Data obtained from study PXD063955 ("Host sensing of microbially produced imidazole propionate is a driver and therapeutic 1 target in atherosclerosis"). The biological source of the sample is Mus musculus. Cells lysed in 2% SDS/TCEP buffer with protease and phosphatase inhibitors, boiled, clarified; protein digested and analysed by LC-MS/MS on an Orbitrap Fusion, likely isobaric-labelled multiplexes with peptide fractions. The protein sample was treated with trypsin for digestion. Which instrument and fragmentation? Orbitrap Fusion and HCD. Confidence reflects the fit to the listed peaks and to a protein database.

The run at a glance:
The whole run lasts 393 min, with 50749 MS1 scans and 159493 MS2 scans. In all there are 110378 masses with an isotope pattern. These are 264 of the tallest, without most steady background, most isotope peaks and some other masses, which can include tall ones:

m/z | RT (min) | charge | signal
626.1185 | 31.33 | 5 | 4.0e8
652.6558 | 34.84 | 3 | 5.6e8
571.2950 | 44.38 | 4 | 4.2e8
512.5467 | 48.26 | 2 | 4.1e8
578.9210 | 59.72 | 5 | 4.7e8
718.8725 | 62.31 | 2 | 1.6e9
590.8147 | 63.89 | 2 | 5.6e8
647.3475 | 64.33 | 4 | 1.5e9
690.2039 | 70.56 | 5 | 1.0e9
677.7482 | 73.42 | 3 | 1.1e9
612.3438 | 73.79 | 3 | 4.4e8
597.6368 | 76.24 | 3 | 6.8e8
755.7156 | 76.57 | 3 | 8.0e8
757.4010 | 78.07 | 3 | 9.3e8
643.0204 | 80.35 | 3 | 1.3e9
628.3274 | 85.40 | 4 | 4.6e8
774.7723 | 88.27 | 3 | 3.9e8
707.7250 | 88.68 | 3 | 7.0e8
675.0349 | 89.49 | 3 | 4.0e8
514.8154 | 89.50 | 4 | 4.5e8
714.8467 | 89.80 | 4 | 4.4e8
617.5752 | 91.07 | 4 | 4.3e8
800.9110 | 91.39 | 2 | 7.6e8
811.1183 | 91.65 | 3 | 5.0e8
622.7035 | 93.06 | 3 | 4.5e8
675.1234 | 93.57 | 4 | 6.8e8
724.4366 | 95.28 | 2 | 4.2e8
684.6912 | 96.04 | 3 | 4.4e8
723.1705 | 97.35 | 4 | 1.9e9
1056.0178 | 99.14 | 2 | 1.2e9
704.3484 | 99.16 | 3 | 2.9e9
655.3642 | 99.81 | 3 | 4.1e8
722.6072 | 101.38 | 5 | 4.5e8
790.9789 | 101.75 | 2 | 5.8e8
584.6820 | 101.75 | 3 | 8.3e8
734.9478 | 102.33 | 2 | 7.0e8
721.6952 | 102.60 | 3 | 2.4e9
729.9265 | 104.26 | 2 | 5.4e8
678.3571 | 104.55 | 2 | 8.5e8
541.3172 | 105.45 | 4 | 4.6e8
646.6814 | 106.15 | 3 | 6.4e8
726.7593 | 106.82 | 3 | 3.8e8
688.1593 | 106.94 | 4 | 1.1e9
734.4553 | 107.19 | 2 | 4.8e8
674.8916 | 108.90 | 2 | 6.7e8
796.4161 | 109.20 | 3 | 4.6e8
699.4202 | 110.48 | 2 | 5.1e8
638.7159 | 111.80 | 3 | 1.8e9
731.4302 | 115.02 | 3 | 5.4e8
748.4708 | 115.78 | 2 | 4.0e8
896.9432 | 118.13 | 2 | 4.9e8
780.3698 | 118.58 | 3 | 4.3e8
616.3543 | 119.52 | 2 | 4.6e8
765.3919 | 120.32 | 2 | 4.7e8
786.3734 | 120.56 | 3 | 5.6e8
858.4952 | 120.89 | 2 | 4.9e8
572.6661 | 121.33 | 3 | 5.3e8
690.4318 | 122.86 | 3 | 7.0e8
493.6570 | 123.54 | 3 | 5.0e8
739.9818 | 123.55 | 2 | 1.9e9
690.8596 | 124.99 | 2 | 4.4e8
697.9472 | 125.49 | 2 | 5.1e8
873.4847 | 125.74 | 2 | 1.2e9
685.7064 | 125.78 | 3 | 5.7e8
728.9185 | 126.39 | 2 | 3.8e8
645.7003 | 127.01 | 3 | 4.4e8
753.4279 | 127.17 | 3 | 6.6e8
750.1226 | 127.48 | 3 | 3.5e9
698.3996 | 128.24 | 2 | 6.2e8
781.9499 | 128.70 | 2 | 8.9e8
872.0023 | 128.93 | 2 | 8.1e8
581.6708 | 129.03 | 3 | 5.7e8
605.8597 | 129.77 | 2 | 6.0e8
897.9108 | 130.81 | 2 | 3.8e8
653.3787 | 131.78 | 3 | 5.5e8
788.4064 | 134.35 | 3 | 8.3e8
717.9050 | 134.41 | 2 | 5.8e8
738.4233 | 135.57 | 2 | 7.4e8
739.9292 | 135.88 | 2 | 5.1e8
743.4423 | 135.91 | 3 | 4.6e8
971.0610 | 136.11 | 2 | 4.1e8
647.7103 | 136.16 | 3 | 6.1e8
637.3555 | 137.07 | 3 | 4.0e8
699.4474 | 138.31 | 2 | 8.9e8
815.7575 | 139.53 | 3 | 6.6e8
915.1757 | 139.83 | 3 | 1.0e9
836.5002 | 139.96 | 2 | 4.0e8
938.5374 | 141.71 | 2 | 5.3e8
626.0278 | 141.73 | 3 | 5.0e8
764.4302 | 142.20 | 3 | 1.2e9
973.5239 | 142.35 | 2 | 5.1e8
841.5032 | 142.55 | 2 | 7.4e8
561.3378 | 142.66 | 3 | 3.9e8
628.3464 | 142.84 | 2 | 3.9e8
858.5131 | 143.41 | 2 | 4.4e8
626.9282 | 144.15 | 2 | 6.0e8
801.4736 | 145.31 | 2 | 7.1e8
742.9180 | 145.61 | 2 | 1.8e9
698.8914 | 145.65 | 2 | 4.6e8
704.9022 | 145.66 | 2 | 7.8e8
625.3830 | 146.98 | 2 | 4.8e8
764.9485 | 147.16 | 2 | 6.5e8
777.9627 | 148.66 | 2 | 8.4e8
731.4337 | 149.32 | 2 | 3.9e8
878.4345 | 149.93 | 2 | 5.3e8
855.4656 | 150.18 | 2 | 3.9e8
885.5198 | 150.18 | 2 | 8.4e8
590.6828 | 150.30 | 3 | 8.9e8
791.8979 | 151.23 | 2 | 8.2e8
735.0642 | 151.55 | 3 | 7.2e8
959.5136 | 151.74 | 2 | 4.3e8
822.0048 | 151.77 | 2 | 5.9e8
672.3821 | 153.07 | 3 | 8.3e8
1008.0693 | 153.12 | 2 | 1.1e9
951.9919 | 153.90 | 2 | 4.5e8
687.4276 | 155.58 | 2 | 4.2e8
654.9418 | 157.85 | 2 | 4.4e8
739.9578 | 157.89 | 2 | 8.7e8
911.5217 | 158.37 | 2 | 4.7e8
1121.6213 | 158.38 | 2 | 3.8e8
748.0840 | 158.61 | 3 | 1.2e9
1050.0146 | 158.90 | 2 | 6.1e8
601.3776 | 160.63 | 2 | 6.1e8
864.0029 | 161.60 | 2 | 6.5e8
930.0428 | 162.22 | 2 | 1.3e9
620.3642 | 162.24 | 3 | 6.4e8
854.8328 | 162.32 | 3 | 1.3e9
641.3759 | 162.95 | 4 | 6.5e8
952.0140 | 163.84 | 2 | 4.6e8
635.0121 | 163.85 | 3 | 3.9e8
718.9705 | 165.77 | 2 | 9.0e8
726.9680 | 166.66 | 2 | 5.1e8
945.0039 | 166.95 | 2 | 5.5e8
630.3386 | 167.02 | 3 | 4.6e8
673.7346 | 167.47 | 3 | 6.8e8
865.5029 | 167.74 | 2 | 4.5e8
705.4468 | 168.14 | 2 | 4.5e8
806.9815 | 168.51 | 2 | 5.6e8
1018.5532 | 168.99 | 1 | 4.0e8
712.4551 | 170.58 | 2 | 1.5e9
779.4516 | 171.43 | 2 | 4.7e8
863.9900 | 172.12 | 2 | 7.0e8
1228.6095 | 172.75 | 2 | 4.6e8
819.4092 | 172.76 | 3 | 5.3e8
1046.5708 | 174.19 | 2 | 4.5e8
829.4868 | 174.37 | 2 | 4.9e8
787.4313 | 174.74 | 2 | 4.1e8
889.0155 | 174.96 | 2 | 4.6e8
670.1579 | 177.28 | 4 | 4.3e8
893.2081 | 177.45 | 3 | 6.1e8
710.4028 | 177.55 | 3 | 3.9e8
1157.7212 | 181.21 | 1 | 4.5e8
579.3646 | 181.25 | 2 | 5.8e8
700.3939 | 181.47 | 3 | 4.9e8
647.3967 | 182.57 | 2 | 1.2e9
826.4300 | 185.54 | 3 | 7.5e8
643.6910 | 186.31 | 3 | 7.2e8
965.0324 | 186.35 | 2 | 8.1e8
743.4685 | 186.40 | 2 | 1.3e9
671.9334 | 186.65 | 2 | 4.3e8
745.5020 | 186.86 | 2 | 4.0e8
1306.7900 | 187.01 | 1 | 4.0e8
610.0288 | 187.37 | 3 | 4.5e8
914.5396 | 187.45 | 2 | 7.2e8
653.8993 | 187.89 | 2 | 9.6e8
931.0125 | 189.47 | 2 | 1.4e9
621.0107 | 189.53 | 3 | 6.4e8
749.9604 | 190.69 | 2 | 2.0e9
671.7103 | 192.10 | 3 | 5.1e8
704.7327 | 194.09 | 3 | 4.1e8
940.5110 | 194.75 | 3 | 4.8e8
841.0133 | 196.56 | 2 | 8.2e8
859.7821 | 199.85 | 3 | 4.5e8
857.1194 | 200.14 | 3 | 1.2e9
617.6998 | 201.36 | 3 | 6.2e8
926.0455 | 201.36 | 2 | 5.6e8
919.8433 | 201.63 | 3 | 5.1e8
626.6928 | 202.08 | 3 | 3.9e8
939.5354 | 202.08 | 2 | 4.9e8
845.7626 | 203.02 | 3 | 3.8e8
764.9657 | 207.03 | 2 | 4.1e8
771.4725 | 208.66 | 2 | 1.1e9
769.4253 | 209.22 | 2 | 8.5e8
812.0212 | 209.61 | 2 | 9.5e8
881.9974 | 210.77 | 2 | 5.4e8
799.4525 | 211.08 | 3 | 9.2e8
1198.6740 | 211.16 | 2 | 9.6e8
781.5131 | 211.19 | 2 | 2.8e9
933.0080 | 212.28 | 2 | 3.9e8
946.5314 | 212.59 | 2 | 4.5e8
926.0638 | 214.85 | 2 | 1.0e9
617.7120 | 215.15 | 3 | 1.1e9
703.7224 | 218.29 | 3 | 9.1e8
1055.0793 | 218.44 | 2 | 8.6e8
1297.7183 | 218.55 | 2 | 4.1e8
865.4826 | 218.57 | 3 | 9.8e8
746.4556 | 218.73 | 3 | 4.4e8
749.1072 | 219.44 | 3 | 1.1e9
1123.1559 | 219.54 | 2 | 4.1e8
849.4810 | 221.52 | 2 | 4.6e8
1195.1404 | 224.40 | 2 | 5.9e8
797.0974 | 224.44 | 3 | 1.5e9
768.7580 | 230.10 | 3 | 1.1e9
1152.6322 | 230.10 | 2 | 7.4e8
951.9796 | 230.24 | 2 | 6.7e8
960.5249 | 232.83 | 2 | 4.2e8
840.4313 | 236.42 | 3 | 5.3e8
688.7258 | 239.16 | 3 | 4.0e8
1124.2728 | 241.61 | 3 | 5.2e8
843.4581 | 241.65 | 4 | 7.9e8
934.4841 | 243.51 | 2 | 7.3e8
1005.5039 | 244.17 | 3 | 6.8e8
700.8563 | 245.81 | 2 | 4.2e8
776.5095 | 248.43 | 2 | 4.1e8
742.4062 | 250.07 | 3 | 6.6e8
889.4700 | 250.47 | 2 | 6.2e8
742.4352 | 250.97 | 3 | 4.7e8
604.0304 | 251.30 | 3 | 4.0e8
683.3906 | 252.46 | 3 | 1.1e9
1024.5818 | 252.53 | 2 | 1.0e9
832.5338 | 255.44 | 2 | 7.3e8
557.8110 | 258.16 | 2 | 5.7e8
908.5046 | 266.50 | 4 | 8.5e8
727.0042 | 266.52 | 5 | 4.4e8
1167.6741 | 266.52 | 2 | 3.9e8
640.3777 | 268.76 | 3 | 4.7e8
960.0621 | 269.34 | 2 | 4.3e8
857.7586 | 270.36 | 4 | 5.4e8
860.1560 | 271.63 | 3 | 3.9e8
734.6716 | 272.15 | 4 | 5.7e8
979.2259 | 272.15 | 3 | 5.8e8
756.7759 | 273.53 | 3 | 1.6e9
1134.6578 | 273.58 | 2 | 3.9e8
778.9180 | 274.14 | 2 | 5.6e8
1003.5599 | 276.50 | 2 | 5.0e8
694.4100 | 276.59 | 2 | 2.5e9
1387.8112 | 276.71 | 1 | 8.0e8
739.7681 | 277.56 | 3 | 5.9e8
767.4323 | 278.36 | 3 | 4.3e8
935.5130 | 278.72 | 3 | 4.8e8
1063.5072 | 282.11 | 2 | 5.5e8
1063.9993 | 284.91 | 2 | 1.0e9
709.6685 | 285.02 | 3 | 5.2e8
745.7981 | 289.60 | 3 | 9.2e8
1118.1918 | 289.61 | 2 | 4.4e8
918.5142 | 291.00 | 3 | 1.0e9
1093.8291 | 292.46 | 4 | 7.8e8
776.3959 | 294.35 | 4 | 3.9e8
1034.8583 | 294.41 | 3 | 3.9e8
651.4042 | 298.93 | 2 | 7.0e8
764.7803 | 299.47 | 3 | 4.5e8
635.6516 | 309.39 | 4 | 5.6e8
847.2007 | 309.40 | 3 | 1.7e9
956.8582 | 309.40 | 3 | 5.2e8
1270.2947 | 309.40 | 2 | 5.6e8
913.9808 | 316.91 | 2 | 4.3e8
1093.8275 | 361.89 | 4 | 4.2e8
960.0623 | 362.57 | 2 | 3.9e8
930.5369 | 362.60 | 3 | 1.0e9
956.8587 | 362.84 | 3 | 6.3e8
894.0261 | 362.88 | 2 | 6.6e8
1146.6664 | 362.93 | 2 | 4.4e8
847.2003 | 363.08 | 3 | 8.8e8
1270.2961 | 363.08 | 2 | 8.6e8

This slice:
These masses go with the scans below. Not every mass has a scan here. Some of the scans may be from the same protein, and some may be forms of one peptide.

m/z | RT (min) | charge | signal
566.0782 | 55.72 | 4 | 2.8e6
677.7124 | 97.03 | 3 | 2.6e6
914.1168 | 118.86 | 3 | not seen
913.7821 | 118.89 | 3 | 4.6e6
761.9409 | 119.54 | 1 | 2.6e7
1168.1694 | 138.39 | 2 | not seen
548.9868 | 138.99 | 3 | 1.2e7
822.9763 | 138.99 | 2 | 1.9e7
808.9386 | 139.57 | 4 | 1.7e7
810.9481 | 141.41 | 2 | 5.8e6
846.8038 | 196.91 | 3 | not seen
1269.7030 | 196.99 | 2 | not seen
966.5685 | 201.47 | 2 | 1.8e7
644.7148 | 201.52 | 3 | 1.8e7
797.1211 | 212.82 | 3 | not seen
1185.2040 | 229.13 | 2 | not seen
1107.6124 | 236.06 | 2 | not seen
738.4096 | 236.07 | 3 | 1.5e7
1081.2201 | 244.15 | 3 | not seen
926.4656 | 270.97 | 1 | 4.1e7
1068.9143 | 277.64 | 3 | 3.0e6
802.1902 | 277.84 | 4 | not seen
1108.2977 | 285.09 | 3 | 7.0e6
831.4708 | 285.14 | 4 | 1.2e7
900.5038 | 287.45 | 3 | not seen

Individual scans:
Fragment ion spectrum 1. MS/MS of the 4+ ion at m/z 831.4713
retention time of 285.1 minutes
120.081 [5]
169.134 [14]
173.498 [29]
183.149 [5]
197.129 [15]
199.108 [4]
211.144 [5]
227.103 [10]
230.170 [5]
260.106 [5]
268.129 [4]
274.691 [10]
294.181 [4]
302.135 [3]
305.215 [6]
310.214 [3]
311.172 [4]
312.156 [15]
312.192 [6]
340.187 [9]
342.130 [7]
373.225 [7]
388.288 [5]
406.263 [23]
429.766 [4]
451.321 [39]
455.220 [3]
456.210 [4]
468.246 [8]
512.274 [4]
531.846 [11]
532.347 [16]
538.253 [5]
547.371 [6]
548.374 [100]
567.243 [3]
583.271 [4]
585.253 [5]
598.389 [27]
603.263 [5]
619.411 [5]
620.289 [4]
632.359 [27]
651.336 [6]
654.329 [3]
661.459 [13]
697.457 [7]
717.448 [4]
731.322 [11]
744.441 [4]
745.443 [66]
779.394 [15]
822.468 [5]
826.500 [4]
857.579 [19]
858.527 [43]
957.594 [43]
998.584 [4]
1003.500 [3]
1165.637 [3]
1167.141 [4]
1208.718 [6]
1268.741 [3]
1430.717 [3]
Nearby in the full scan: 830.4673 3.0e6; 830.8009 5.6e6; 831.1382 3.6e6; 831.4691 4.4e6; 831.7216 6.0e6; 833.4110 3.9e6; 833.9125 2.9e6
Assigned peaks: y1 (451.321) | y2 (548.374) | y2^2 (274.691) | y3 (661.459) | y5 (857.579) | b1 (406.263) | b3 (632.359) | b4 (745.443) | b5 (858.527) | b6 (957.594) | b9 (1268.741) | a4 (717.448) | int(VP-28) (169.134) | int(IP-28) (183.149) | int(VP) (197.129) | int(PE-28) (199.108) | int(IP) (211.144) | int(PE) (227.103) | int(IVP) (310.214) | int(PVD) (312.156) | int(PEL) (340.187) | int(DPE) (342.130) | int(TEQP) (456.210) | int(PELQ) (468.246) | int(PVDPE) (538.253) | int(PSTSTE) (603.263) | int(PVDPEL) (651.336) | whole tag (305.215)
Candidates:
1. [TMTpro]-TPELIVPVDPELQPSTSTEQPVIPK[TMTpro] [90%]

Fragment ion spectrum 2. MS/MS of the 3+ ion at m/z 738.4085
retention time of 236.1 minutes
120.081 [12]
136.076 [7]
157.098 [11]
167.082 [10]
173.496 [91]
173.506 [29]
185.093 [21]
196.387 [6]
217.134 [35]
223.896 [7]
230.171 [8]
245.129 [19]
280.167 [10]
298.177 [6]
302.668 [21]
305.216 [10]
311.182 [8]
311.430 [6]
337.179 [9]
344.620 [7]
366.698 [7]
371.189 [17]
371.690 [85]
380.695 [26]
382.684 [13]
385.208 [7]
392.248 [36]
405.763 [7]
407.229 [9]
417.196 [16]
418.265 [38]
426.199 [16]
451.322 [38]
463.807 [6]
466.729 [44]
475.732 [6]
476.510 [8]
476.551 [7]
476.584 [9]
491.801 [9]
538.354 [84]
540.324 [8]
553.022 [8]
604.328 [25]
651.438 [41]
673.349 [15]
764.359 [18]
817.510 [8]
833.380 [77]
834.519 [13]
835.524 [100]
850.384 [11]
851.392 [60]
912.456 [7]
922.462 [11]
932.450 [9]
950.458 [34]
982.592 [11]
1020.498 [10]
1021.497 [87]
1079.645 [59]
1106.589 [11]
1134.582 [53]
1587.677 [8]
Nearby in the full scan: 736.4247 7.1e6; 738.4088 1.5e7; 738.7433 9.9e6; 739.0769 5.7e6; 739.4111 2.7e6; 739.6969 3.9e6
Assigned peaks: y1 (451.322) | y2 (538.354) | y3 (651.438) | y5 (835.524) | y5^2 (418.265) | y6 (982.592) | y6^2 (491.801) | y7 (1079.645) | y7^2 (540.324) | b1 (392.248) | b3 (604.328) | b4 (764.359) | b5 (851.392) | b6 (950.458) | b7 (1021.497) | b8 (1134.582) | y5-18 (817.510) | b5-18 (833.380) | b6-18 (932.450) | a6 (922.462) | a8 (1106.589) | int(PS-28) (157.098) | int(PS-18) (167.082) | int(PS) (185.093) | int(PF-28) (217.134) | int(PF) (245.129) | int(PSI-18) (280.167) | int(PSI) (298.177) | int(PSIS) (385.208) | Imm-F (120.081) | whole tag (305.216)
Candidates:
1. [TMTpro]-SPDC[Carbamidomethyl]SVALPFPSISK[TMTpro] [99%]

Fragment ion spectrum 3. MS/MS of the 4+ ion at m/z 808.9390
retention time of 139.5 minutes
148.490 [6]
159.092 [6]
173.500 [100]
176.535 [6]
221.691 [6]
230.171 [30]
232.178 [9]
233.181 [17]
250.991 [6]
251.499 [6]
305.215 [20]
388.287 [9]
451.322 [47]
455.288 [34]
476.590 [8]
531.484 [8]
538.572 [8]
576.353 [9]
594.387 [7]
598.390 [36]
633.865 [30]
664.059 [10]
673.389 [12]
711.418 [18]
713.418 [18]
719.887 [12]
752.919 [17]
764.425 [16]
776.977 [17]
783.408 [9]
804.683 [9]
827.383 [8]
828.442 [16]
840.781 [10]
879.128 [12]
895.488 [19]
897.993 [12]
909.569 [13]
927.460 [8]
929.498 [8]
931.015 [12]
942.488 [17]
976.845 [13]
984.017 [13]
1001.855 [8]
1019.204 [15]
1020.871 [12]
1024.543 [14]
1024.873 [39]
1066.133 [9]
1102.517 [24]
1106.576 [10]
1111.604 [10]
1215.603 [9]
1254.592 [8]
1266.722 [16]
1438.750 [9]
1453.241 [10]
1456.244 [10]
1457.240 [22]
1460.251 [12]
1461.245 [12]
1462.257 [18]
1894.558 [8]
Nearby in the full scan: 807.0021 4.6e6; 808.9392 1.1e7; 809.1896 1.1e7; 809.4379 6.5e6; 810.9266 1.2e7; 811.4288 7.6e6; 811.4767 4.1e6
Assigned peaks: y1 (451.322) | y2 (598.390) | y3 (713.418) | y4 (828.442) | y5 (942.488) | y6 (1102.517) | y7 (1215.603) | y9^2 (897.993) | y11^2 (984.017) | b3 (909.569) | b3^2 (455.288) | b5^2 (576.353) | b6 (1266.722) | b6^2 (633.865) | b8^2 (719.887) | b10^3 (673.389) | b12^3 (764.425) | b14^3 (840.781) | b15^3 (879.128) | prec-17^4 (804.683) | whole tag (305.215)
Candidates:
1. [TMTpro]-GK[TMTpro]DIEDGDK[TMTpro]FIC[Carbamidomethyl]NDDFK[TMTpro] [99%]

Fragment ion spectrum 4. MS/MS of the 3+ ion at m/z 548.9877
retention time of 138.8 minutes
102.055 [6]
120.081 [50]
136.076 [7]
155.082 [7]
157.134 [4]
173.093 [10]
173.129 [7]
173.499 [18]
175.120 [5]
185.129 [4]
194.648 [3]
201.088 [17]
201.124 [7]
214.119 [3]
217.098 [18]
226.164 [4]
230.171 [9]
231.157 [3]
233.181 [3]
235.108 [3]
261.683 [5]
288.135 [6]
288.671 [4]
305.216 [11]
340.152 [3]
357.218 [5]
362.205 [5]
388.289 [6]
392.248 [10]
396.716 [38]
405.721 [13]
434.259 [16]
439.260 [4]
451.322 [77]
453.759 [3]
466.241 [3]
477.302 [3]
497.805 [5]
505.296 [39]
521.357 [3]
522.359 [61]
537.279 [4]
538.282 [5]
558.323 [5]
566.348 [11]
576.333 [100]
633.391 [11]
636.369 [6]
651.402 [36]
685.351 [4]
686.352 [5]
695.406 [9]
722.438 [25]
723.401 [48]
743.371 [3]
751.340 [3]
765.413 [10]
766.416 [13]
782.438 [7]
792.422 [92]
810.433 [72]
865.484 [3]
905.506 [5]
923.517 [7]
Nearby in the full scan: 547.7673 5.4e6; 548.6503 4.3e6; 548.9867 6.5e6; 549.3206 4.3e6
Assigned peaks: y1 (451.322) | y1^2 (226.164) | y2 (522.359) | y2^2 (261.683) | y3 (651.402) | y4 (722.438) | b1 (434.259) | b2 (505.296) | b3 (576.333) | b4 (723.401) | b5 (810.433) | b6 (923.517) | y3-18 (633.391) | b3-18 (558.323) | b5-18 (792.422) | b6-18 (905.506) | a2 (477.302) | a4 (695.406) | a5 (782.438) | int(LA-28) (157.134) | int(AE-28) (173.093) | int(SL-28) (173.129) | int(LA) (185.129) | int(AE) (201.088) | int(SL) (201.124) | int(FS-18) (217.098) | int(FS) (235.108) | Imm-E (102.055) | Imm-F (120.081) | whole tag (305.216)
Candidates:
1. [TMTpro]-EAAFSLAEAK[TMTpro] [99%]

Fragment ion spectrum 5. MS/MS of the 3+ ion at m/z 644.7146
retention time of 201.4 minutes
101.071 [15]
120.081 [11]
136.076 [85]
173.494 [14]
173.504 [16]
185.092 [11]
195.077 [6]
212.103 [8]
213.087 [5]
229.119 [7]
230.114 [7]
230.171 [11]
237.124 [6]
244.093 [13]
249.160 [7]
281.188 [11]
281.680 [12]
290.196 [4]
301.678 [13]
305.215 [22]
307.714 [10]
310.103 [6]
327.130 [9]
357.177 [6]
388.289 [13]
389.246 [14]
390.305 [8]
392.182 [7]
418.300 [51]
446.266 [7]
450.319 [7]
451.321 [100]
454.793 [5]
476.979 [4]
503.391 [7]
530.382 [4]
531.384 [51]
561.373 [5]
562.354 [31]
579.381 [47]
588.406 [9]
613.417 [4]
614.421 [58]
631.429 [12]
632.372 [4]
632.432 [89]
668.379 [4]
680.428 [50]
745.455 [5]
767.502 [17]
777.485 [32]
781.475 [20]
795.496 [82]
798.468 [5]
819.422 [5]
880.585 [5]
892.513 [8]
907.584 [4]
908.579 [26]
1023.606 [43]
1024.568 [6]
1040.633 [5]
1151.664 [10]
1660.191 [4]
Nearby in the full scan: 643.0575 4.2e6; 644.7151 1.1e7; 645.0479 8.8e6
Assigned peaks: y1 (451.321) | y2 (579.381) | y2^2 (290.196) | y3 (680.428) | y4 (781.475) | y6 (1024.568) | b1 (418.300) | b2 (531.384) | b3 (632.432) | b4 (795.496) | b5 (908.579) | b6 (1023.606) | b7 (1151.664) | y2-18 (561.373) | y2-17 (562.354) | y2-17^2 (281.680) | y5-17 (892.513) | y5-18^2 (446.266) | b3-18 (614.421) | b4-18 (777.485) | a1 (390.305) | a2 (503.391) | a4 (767.502) | a5 (880.585) | int(QT-18) (212.103) | int(LD) (229.119) | int(QT) (230.114) | int(DQ) (244.093) | int(LDQ) (357.177) | int(YLD) (392.182) | Imm-Q (101.071) | Imm-Y (136.076) | whole tag (305.215)
Candidates:
1. [TMTpro]-LITYLDQTTQK[TMTpro] [99%]

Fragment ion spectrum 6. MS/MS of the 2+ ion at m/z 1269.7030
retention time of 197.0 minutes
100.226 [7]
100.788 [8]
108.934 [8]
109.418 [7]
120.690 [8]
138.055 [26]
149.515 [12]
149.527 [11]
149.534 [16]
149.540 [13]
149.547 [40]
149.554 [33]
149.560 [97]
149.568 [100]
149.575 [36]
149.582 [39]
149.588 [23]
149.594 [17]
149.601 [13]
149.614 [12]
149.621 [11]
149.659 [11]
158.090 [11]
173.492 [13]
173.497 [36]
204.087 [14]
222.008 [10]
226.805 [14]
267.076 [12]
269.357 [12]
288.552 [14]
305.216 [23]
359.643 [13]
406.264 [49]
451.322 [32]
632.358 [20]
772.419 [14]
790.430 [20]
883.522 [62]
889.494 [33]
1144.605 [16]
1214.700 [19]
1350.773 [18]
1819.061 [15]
Assigned peaks: y1 (451.322) | y5 (883.522) | y9 (1350.773) | b1 (406.264) | b3 (632.358) | b5 (790.430) | b6 (889.494) | b5-18 (772.419) | whole tag (305.216)
Candidates:
1. [TMTpro]-TPEASVPTTPELQPFTSK[TMTpro] [90%]

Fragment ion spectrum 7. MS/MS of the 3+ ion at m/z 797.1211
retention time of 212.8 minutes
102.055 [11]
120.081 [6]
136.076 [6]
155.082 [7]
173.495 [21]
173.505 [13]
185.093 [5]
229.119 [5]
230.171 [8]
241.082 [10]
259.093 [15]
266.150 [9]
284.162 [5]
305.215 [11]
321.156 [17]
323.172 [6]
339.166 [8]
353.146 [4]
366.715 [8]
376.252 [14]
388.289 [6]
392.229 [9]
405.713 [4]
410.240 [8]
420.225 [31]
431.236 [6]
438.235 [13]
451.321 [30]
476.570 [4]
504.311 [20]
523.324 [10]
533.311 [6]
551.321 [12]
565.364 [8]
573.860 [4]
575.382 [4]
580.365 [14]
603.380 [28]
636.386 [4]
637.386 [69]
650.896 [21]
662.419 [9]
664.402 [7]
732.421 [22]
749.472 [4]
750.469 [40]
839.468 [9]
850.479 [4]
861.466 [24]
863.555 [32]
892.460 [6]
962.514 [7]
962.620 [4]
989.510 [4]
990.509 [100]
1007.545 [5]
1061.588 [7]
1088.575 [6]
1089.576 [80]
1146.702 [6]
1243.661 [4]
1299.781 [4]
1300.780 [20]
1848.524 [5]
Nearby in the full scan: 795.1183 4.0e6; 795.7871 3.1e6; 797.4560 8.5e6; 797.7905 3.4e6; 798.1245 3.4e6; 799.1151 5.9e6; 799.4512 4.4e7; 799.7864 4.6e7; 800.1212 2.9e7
Assigned peaks: y1 (451.321) | y2 (580.365) | y3 (637.386) | y4 (750.469) | y5 (863.555) | y6 (962.620) | y8 (1146.702) | y8^2 (573.860) | y10 (1300.780) | y10^2 (650.896) | b1 (376.252) | b2 (504.311) | b3 (603.380) | b4 (732.421) | b5 (861.466) | b6 (990.509) | b7 (1089.576) | b9 (1243.661) | a3 (575.382) | a6 (962.514) | a7 (1061.588) | int(PG) (155.082) | int(PS) (185.093) | int(VE) (229.119) | int(EE-18) (241.082) | int(EE) (259.093) | int(PSV-18) (266.150) | int(PSV) (284.162) | int(PGPS) (339.166) | int(PGPSV) (438.235) | int(PGPSVI) (551.321) | Imm-E (102.055) | whole tag (305.215)
Candidates:
1. [TMTpro]-AQVEEEVPGPSVILGEK[TMTpro] [99%]

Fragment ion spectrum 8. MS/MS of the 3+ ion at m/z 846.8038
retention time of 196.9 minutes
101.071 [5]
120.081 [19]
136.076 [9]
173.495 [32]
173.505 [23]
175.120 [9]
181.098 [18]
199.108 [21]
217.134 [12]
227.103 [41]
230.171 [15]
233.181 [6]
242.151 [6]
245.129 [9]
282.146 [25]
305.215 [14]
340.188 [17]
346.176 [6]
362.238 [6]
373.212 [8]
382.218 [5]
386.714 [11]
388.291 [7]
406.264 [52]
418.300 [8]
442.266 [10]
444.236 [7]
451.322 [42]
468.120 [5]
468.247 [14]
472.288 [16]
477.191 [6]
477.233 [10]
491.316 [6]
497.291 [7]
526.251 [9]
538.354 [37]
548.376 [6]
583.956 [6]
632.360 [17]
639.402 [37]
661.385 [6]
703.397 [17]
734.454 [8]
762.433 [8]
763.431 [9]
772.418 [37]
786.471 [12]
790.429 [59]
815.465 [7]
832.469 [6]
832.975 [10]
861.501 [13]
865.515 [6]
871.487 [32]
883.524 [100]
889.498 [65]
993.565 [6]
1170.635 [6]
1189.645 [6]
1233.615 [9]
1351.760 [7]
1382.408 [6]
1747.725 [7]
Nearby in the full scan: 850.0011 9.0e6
Same neutral mass as scan 6, at another charge and at about the same time. Shared peaks include scan 6's b1, b3, b5, b6, y1 and y5.
Assigned peaks: y1 (451.322) | y2 (538.354) | y3 (639.402) | y4 (786.471) | y5 (883.524) | y5^2 (442.266) | b1 (406.264) | b3 (632.360) | b4 (703.397) | b5 (790.429) | b6 (889.498) | y5-18 (865.515) | y6-18 (993.565) | y6-18^2 (497.291) | b5-18 (772.418) | b6-18 (871.487) | b9-18 (1170.635) | a5 (762.433) | a6 (861.501) | int(PT-18) (181.098) | int(PT) (199.108) | int(PF-28) (217.134) | int(PE) (227.103) | int(LQ) (242.151) | int(PF) (245.129) | int(PEL) (340.188) | int(PFT) (346.176) | int(PELQ) (468.247) | int(PTTPE) (526.251) | Imm-Q (101.071) | Imm-F (120.081) | whole tag (305.215)
Candidates:
1. [TMTpro]-TPEASVPTTPELQPFTSK[TMTpro] [99%]

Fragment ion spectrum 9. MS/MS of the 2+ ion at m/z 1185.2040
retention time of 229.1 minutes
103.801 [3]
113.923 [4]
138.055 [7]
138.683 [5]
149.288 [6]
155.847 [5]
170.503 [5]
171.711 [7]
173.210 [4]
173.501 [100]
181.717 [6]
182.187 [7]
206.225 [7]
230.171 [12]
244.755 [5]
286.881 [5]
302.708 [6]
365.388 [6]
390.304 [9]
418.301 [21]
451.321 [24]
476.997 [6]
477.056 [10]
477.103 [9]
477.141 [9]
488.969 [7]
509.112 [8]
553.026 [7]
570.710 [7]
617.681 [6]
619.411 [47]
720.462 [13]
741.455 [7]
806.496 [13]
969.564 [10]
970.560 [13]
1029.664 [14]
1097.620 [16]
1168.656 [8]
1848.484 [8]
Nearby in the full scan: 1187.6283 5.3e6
Assigned peaks: y1 (451.321) | y3 (619.411) | y4 (720.462) | y7 (1029.664) | b1 (418.301) | b5 (806.496) | b6 (969.564) | b7 (1097.620) | b8 (1168.656) | a1 (390.304)
Candidates:
1. [TMTpro]-ISSTLYQATAPVLTPAK[TMTpro] [99%]

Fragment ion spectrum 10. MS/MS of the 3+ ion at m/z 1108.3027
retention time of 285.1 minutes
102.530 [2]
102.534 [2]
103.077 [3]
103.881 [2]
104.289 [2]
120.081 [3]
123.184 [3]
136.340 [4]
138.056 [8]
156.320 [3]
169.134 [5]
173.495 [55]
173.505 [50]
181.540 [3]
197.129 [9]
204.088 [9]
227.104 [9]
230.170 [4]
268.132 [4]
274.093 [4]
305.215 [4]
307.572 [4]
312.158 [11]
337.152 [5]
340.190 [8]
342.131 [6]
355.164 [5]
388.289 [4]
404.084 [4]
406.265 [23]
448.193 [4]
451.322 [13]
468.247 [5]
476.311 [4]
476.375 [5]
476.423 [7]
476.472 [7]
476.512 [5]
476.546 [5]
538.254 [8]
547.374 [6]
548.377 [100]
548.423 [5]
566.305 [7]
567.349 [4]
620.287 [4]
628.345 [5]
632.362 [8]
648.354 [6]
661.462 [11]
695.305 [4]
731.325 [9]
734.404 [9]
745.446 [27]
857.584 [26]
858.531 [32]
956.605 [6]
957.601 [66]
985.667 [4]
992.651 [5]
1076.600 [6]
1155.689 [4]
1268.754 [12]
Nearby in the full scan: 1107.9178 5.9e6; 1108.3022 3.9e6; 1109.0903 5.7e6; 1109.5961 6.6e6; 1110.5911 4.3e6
The same neutral mass as scan 1, at another charge and at about the same time. The peaks in common include scan 1's b4, b5, b6, b9, y1, y2, y3 and y5.
Assigned peaks: y1 (451.322) | y2 (548.377) | y3 (661.462) | y5 (857.584) | b1 (406.265) | b3 (632.362) | b4 (745.446) | b5 (858.531) | b6 (957.601) | b9 (1268.754) | int(VP-28) (169.134) | int(VP) (197.129) | int(PE) (227.104) | int(PVD) (312.158) | int(EQP-18) (337.152) | int(PEL) (340.190) | int(DPE) (342.131) | int(EQP) (355.164) | int(PELQ) (468.247) | int(PVDPE) (538.254) | whole tag (305.215)
Candidates:
1. [TMTpro]-TPELIVPVDPELQPSTSTEQPVIPK[TMTpro] [90%]

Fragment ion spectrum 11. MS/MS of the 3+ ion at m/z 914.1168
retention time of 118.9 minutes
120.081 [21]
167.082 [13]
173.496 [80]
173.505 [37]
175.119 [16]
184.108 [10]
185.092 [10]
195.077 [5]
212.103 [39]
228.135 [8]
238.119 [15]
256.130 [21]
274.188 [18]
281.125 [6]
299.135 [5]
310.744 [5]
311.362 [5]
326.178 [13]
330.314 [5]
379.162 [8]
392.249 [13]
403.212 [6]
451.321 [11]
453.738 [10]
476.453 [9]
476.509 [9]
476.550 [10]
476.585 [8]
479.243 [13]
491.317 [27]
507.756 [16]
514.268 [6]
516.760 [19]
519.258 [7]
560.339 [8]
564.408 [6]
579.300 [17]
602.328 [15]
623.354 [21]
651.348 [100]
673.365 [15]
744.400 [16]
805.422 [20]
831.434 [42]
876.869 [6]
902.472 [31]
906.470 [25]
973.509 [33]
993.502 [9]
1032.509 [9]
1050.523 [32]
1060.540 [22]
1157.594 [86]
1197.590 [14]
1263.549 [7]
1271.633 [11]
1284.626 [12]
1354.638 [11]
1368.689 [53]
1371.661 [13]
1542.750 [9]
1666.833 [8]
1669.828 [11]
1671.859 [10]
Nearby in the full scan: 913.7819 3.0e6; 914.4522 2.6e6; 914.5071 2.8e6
Assigned peaks: y1 (175.119) | y2 (274.188) | y5 (602.328) | y6 (673.365) | y7 (744.400) | y8 (831.434) | y9 (902.472) | y10 (973.509) | y11 (1060.540) | y12 (1157.594) | y12^2 (579.300) | y13 (1271.633) | y14 (1368.689) | y16 (1542.750) | b1 (392.249) | b2 (491.317) | b3 (651.348) | b5 (805.422) | b6 (906.470) | b7 (993.502) | b8 (1050.523) | b9 (1197.590) | b10 (1284.626) | b11 (1371.661) | y4-17 (514.268) | b8-18 (1032.509) | a3 (623.354) | int(SP-18) (167.082) | int(PN-28) (184.108) | int(SP) (185.092) | int(PN) (212.103) | int(PGT-18) (238.119) | int(PGT) (256.130) | int(SPN-18) (281.125) | int(SPN) (299.135) | int(SGFS) (379.162) | Imm-F (120.081)
Candidates:
1. [TMTpro]-SVC[Carbamidomethyl]PGTSGFSSPNPSAASAAAQEVR at M+1 [99%]

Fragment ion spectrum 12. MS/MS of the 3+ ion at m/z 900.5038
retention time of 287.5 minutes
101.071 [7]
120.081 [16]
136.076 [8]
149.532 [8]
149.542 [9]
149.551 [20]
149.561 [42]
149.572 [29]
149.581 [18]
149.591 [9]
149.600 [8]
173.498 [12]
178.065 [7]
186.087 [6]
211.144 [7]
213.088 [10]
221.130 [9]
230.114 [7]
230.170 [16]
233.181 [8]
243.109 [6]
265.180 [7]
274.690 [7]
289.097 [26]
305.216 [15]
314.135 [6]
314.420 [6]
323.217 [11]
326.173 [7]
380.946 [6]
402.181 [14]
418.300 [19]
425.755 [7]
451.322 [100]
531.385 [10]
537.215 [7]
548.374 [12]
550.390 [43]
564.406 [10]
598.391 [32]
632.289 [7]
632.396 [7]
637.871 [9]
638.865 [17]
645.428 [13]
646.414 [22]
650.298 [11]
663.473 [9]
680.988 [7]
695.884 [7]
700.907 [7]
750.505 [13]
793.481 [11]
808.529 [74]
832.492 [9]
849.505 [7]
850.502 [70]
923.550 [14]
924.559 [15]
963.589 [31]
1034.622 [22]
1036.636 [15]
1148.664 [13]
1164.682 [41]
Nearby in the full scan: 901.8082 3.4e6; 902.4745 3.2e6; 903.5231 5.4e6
Assigned peaks: y1 (451.322) | y2 (550.390) | y3 (663.473) | y4 (750.505) | y8 (1164.682) | b1 (418.300) | b2 (531.385) | b3 (646.414) | b4 (793.481) | b5 (850.502) | b6 (963.589) | b7 (1034.622) | b8 (1148.664) | y9-18^2 (637.871) | b5-18 (832.492) | int(AN) (186.087) | int(PD) (213.088) | int(NQ) (243.109) | int(PDT) (314.135) | Imm-Q (101.071) | Imm-F (120.081) | whole tag (305.216)
Candidates:
1. [TMTpro]-LIDFGIANQMQPDTTSIVK[TMTpro] [99%]

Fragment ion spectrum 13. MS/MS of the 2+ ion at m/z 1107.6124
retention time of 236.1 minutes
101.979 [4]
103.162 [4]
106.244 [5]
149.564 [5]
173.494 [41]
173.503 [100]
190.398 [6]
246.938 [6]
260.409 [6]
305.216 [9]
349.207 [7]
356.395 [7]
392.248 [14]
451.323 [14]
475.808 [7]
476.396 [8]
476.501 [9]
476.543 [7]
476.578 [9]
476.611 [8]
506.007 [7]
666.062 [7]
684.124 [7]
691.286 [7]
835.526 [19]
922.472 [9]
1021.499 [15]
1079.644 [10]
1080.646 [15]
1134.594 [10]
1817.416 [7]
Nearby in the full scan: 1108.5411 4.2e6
Assigned peaks: y1 (451.323) | y5 (835.526) | y7 (1079.644) | b1 (392.248) | b7 (1021.499) | b8 (1134.594) | whole tag (305.216) | y7 iso1 (1080.646)
Candidates:
1. [TMTpro]-SPDC[Carbamidomethyl]SVALPFPSISK[TMTpro] at M+1 [90%]

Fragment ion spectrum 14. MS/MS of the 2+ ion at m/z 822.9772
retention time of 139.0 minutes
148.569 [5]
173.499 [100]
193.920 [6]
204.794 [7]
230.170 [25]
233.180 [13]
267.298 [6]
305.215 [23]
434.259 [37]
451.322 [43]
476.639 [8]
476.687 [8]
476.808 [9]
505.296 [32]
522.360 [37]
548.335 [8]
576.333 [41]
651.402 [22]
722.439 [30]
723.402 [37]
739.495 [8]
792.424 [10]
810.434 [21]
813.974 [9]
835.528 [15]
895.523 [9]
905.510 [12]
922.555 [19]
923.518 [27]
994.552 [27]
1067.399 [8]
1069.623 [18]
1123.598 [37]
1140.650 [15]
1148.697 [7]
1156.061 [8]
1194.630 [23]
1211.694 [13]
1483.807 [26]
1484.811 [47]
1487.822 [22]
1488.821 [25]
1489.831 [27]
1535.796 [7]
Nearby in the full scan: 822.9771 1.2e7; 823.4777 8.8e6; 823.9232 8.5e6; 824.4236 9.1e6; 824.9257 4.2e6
Same neutral mass as scan 4, in a different charge state and at about the same time. Shared peaks include that scan's b3, b4, b5, b6, y1, y2, y3 and y4.
Assigned peaks: y1 (451.322) | y2 (522.360) | y3 (651.402) | y4 (722.439) | y5 (835.528) | y6 (922.555) | y7 (1069.623) | y9 (1211.694) | b1 (434.259) | b2 (505.296) | b3 (576.333) | b4 (723.402) | b5 (810.434) | b6 (923.518) | b7 (994.552) | b8 (1123.598) | b9 (1194.630) | b5-18 (792.424) | b6-18 (905.510) | a3 (548.335) | a6 (895.523) | prec-18^2 (813.974) | whole tag (305.215)
Candidates:
1. [TMTpro]-EAAFSLAEAK[TMTpro] [99%]

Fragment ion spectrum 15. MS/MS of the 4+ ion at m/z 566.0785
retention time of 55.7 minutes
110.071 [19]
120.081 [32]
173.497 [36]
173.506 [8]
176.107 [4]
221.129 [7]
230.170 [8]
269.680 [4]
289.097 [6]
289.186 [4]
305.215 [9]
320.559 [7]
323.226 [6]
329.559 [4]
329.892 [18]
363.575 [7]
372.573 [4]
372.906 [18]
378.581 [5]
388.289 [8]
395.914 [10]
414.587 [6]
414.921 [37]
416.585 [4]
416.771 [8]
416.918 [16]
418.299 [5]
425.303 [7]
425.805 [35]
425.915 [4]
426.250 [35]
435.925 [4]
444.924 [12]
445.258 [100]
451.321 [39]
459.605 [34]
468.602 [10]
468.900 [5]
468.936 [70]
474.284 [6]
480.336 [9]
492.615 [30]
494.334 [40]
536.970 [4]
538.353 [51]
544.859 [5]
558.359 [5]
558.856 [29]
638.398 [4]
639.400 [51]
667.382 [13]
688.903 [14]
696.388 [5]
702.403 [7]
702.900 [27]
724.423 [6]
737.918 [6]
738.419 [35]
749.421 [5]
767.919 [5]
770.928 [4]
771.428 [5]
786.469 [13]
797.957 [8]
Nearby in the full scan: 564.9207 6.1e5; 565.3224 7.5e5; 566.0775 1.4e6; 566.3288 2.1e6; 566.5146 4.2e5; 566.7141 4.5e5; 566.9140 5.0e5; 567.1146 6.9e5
Assigned peaks: y1 (451.321) | y2 (538.353) | y2^2 (269.680) | y3 (639.400) | y4 (786.469) | b1 (418.299) | b2^2 (425.805) | b3^2 (494.334) | b3^3 (329.892) | b4^2 (558.856) | b4^3 (372.906) | b5^3 (426.250) | b6^2 (667.382) | b6^3 (445.258) | b7^2 (702.900) | b7^3 (468.936) | b8^2 (738.419) | b8^3 (492.615) | int(C[Carbamidomethyl]GA) (289.097) | Imm-H (110.071) | Imm-F (120.081) | whole tag (305.215)
Candidates:
1. [TMTpro]-LK[TMTpro]HEC[Carbamidomethyl]GAAFTSK[TMTpro] [99%]

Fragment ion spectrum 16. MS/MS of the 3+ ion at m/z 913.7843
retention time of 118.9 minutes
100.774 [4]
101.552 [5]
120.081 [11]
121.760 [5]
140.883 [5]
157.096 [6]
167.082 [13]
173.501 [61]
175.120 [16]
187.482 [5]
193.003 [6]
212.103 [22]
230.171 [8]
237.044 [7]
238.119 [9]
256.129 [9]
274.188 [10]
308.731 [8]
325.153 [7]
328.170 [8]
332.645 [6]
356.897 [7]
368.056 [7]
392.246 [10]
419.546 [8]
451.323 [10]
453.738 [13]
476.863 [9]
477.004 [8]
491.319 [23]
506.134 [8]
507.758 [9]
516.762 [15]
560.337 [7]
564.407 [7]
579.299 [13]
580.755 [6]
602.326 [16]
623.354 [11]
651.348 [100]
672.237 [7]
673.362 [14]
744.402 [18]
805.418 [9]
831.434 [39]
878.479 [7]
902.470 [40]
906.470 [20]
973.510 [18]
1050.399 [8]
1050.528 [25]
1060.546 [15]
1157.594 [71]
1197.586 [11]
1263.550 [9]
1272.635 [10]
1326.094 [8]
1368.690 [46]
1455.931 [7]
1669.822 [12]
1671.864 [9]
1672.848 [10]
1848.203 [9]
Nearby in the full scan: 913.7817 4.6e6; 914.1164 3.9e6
Assigned peaks: y1 (175.120) | y2 (274.188) | y5 (602.326) | y6 (673.362) | y7 (744.402) | y8 (831.434) | y9 (902.470) | y10 (973.510) | y11 (1060.546) | y12 (1157.594) | y12^2 (579.299) | y14 (1368.690) | b1 (392.246) | b2 (491.319) | b3 (651.348) | b5 (805.418) | b6 (906.470) | b8 (1050.528) | b9 (1197.586) | a3 (623.354) | a6 (878.479) | int(PN) (212.103) | int(PGT-18) (238.119) | int(PGT) (256.129) | Imm-F (120.081)
Candidates:
1. [TMTpro]-SVC[Carbamidomethyl]PGTSGFSSPNPSAASAAAQEVR [99%]

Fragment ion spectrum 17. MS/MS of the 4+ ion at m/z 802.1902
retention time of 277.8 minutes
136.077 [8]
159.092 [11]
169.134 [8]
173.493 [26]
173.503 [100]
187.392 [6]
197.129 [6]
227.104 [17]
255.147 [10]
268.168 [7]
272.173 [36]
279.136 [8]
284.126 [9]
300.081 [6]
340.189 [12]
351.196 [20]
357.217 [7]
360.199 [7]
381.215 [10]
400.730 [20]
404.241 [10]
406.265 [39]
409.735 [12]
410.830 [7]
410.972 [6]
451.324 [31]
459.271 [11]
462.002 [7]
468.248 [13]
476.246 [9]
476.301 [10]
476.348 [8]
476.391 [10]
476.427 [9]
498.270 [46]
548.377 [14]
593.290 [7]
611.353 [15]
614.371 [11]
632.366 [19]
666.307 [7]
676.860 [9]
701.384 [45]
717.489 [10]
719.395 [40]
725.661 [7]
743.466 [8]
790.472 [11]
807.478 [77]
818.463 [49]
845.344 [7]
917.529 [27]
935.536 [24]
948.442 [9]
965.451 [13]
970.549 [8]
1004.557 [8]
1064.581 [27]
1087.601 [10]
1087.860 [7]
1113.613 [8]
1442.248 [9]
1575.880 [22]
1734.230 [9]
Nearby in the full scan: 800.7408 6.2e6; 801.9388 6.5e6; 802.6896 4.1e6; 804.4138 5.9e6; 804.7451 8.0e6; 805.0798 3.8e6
Assigned peaks: y2 (272.173) | y4 (498.270) | y5 (611.353) | y7 (807.478) | y7^2 (404.241) | y8 (935.536) | y9 (1064.581) | y14 (1575.880) | b1 (406.265) | b3 (632.366) | b4 (719.395) | b5 (818.463) | b6 (917.529) | b7 (1004.557) | y2-17 (255.147) | y8-18^2 (459.271) | b4-18 (701.384) | b8-18 (1087.601) | a5 (790.472) | int(PV-28) (169.134) | int(PV) (197.129) | int(PE) (227.104) | int(GPE) (284.126) | int(PEL) (340.189) | int(PELQ) (468.248)
Candidates:
1. [TMTpro]-TPESVVSTGPELQPLTSIEQPVIPEPR at M+1 [98%]

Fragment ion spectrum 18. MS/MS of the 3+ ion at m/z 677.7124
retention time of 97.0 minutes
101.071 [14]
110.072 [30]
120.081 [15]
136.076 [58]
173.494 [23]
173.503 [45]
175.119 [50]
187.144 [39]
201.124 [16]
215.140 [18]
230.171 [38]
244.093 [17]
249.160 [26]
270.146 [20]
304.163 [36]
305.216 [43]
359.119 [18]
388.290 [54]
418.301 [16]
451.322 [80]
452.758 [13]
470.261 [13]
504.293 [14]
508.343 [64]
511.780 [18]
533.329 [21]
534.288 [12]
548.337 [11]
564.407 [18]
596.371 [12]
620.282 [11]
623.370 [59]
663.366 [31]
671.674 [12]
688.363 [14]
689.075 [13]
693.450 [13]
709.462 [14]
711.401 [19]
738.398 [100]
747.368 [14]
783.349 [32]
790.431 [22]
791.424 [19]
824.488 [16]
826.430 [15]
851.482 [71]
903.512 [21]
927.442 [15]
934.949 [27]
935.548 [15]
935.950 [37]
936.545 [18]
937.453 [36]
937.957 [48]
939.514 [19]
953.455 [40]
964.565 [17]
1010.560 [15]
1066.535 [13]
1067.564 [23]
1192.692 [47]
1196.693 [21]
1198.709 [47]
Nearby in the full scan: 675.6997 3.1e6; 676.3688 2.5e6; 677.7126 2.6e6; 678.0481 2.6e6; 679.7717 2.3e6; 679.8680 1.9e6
Assigned peaks: y1 (451.322) | y2 (508.343) | y3 (623.370) | y4 (738.398) | y5 (851.482) | y6 (964.565) | b3 (709.462) | b4 (824.488) | b5 (939.514) | b5^2 (470.261) | b6 (1067.564) | b6^2 (534.288) | a2 (249.160) | int(DDQ) (359.119) | int(K[TMTpro]DD) (663.366) | int(YK[TMTpro]D) (711.401) | int(K[TMTpro]DDQ) (791.424) | int(YK[TMTpro]DD) (826.430) | Imm-Q (101.071) | Imm-Y (136.076) | whole tag (305.216)
Candidates:
1. LYK[TMTpro]DDQLLDDGK[TMTpro] [99%]

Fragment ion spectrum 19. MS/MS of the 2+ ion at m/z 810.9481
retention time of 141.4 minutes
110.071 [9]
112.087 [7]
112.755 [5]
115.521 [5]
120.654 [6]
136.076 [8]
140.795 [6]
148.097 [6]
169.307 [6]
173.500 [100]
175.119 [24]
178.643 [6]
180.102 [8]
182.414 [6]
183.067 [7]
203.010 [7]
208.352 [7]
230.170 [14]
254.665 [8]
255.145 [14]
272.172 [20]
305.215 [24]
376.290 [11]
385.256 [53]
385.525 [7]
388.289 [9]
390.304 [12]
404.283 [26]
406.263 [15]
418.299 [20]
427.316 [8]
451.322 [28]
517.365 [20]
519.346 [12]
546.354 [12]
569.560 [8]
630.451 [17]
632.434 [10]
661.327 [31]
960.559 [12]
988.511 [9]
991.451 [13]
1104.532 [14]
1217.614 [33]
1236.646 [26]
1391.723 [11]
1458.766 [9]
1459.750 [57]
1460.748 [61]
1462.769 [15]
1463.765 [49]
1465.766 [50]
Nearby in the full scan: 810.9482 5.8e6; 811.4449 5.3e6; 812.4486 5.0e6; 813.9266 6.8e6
Assigned peaks: y1 (175.119) | y2 (272.172) | y3 (385.256) | y8 (991.451) | y9 (1104.532) | y10 (1217.614) | b1 (404.283) | b2 (517.365) | b3 (630.451) | b8 (1236.646) | y2-17 (255.145) | a1 (376.290) | Imm-R-17 (112.087) | whole tag (305.215)
Candidates:
1. [TMTpro]-VIITC[Carbamidomethyl]TEDLPR [99%]

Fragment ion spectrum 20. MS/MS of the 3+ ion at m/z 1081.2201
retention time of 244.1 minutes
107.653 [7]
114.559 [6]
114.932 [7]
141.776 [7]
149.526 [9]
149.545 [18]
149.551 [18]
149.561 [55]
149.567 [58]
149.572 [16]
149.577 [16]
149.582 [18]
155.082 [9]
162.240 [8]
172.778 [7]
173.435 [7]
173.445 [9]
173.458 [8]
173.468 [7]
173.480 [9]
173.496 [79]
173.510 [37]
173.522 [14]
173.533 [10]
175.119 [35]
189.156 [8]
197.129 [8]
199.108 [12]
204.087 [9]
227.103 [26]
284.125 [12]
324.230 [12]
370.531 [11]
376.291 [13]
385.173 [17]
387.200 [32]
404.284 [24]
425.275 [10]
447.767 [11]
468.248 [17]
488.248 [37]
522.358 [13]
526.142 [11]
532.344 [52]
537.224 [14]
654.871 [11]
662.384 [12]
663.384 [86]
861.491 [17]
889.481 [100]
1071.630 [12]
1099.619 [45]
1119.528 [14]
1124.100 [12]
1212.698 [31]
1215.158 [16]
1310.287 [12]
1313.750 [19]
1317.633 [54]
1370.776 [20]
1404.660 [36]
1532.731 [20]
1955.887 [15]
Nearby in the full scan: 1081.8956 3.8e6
Assigned peaks: y1 (175.119) | y3 (387.200) | y4 (488.248) | y10 (1119.528) | y12 (1317.633) | y13 (1404.660) | y14 (1532.731) | b1 (404.284) | b2 (532.344) | b3 (663.384) | b5 (889.481) | b7 (1099.619) | b8 (1212.698) | b9 (1313.750) | b10 (1370.776) | a1 (376.291) | a5 (861.491) | int(GP) (155.082) | int(PT) (199.108) | int(PE) (227.103) | int(GPE) (284.125) | int(PLL) (324.230) | int(TGPE) (385.173) | int(PLLT) (425.275) | int(PEIQ) (468.248)
Candidates:
1. [TMTpro]-VQMPEPLLTGPEIQSPTSTEQSVTPDR [99%]

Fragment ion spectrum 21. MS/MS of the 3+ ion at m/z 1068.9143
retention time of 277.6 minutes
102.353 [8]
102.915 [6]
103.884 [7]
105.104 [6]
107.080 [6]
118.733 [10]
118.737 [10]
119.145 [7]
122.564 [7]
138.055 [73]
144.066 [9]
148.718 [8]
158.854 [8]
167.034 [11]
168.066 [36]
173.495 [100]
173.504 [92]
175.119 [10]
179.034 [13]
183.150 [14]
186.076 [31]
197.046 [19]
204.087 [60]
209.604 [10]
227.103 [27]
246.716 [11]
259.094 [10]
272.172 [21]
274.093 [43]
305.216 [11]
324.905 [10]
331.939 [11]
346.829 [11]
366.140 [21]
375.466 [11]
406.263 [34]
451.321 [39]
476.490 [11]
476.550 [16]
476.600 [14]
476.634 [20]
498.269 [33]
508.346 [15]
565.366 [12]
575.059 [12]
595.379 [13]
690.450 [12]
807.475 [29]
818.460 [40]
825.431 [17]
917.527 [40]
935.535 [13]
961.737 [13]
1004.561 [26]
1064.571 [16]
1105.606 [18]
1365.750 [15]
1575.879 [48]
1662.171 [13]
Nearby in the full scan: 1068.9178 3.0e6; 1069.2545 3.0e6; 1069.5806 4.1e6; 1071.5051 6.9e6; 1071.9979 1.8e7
Assigned peaks: y1 (175.119) | y2 (272.172) | y4 (498.269) | y7 (807.475) | y8 (935.535) | y9 (1064.571) | y12 (1365.750) | y14 (1575.879) | b1 (406.263) | b5 (818.460) | b6 (917.527) | b7 (1004.561) | b8 (1105.606) | whole tag (305.216)
Candidates:
1. [TMTpro]-TPESVVSTGPELQPLTSIEQPVIPEPR [99%]

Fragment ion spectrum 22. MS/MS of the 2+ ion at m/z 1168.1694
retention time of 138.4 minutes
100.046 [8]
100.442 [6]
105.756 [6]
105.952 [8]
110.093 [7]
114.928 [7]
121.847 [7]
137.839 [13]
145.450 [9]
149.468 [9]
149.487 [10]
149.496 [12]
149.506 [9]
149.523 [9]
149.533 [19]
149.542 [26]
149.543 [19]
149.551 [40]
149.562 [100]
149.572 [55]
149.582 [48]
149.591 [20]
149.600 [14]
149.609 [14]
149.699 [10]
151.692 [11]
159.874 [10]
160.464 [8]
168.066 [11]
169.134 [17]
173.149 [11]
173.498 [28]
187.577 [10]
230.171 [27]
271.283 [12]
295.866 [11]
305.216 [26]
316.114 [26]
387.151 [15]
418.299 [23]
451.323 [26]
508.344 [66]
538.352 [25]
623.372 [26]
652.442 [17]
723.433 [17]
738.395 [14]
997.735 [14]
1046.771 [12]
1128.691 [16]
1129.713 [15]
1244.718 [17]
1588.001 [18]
Against scan 18, this peptide measures about 304.21 Da heavier. Recurring here: that scan's y1, y2, y3 and y4. Shifted by that mass: that scan's b4 to 1128.691.
Assigned peaks: y1 (451.323) | y2 (508.344) | y3 (623.372) | y4 (738.395) | b1 (418.299) | b4 (1128.691) | whole tag (305.216)
Candidates:
1. [TMTpro]-LYK[TMTpro]DDQLLDDGK[TMTpro] [99%]

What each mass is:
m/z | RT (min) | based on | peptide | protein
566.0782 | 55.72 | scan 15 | [TMTpro]-LK[TMTpro]HEC[Carbamidomethyl]GAAFTSK[TMTpro] | Cul4b (or a close relative)
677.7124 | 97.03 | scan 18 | LYK[TMTpro]DDQLLDDGK[TMTpro] | Elob
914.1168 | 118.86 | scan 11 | [TMTpro]-SVC[Carbamidomethyl]PGTSGFSSPNPSAASAAAQEVR at M+1 | Cul4b
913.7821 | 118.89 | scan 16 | [TMTpro]-SVC[Carbamidomethyl]PGTSGFSSPNPSAASAAAQEVR | Cul4b
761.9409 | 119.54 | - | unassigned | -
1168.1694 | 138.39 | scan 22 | [TMTpro]-LYK[TMTpro]DDQLLDDGK[TMTpro] | Elob
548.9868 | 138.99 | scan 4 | [TMTpro]-EAAFSLAEAK[TMTpro] | Atp6v1d
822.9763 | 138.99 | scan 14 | [TMTpro]-EAAFSLAEAK[TMTpro] | Atp6v1d
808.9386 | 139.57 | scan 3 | [TMTpro]-GK[TMTpro]DIEDGDK[TMTpro]FIC[Carbamidomethyl]NDDFK[TMTpro] | Cul4b
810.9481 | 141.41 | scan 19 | [TMTpro]-VIITC[Carbamidomethyl]TEDLPR | Mdc1
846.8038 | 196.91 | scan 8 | [TMTpro]-TPEASVPTTPELQPFTSK[TMTpro] | Mdc1
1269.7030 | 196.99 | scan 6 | [TMTpro]-TPEASVPTTPELQPFTSK[TMTpro] | Mdc1
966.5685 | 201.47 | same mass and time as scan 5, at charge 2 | [TMTpro]-LITYLDQTTQK[TMTpro] | Cul4b
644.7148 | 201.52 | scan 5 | [TMTpro]-LITYLDQTTQK[TMTpro] | Cul4b
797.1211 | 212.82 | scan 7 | [TMTpro]-AQVEEEVPGPSVILGEK[TMTpro] | Mdc1
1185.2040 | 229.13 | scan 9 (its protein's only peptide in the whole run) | [TMTpro]-ISSTLYQATAPVLTPAK[TMTpro] | Krtcap2 (rests on one peptide)
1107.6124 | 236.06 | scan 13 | [TMTpro]-SPDC[Carbamidomethyl]SVALPFPSISK[TMTpro] at M+1 | Mdc1
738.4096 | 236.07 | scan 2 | [TMTpro]-SPDC[Carbamidomethyl]SVALPFPSISK[TMTpro] | Mdc1
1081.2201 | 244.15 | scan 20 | [TMTpro]-VQMPEPLLTGPEIQSPTSTEQSVTPDR | Mdc1
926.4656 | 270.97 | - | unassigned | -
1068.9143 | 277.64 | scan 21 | [TMTpro]-TPESVVSTGPELQPLTSIEQPVIPEPR | Mdc1
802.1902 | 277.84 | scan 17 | [TMTpro]-TPESVVSTGPELQPLTSIEQPVIPEPR at M+1 | Mdc1
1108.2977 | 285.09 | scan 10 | [TMTpro]-TPELIVPVDPELQPSTSTEQPVIPK[TMTpro] | Mdc1
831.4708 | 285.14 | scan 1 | [TMTpro]-TPELIVPVDPELQPSTSTEQPVIPK[TMTpro] | Mdc1
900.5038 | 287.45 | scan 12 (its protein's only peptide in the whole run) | [TMTpro]-LIDFGIANQMQPDTTSIVK[TMTpro] | Ttk (rests on one peptide)

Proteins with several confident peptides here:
- Scans 1, 2, 6, 7, 8, 10, 13, 17, 19, 20 and 21: 7 peptides of Mediator of DNA damage checkpoint protein 1 (Mdc1, Q5PSV9). These scans cover residues 59-73, 513-529, 1056-1080, 1090-1116, 1173-1199, 1290-1307 and 1656-1666 of its 1707 residues.
- Scans 3, 5, 11, 15 and 16: 4 peptides of Cullin-4B (Cul4b, A2A432). These scans cover residues 72-96, 485-495, 690-701 and 856-872 of its 970 residues. 1 of the peptides could also come from a close relative.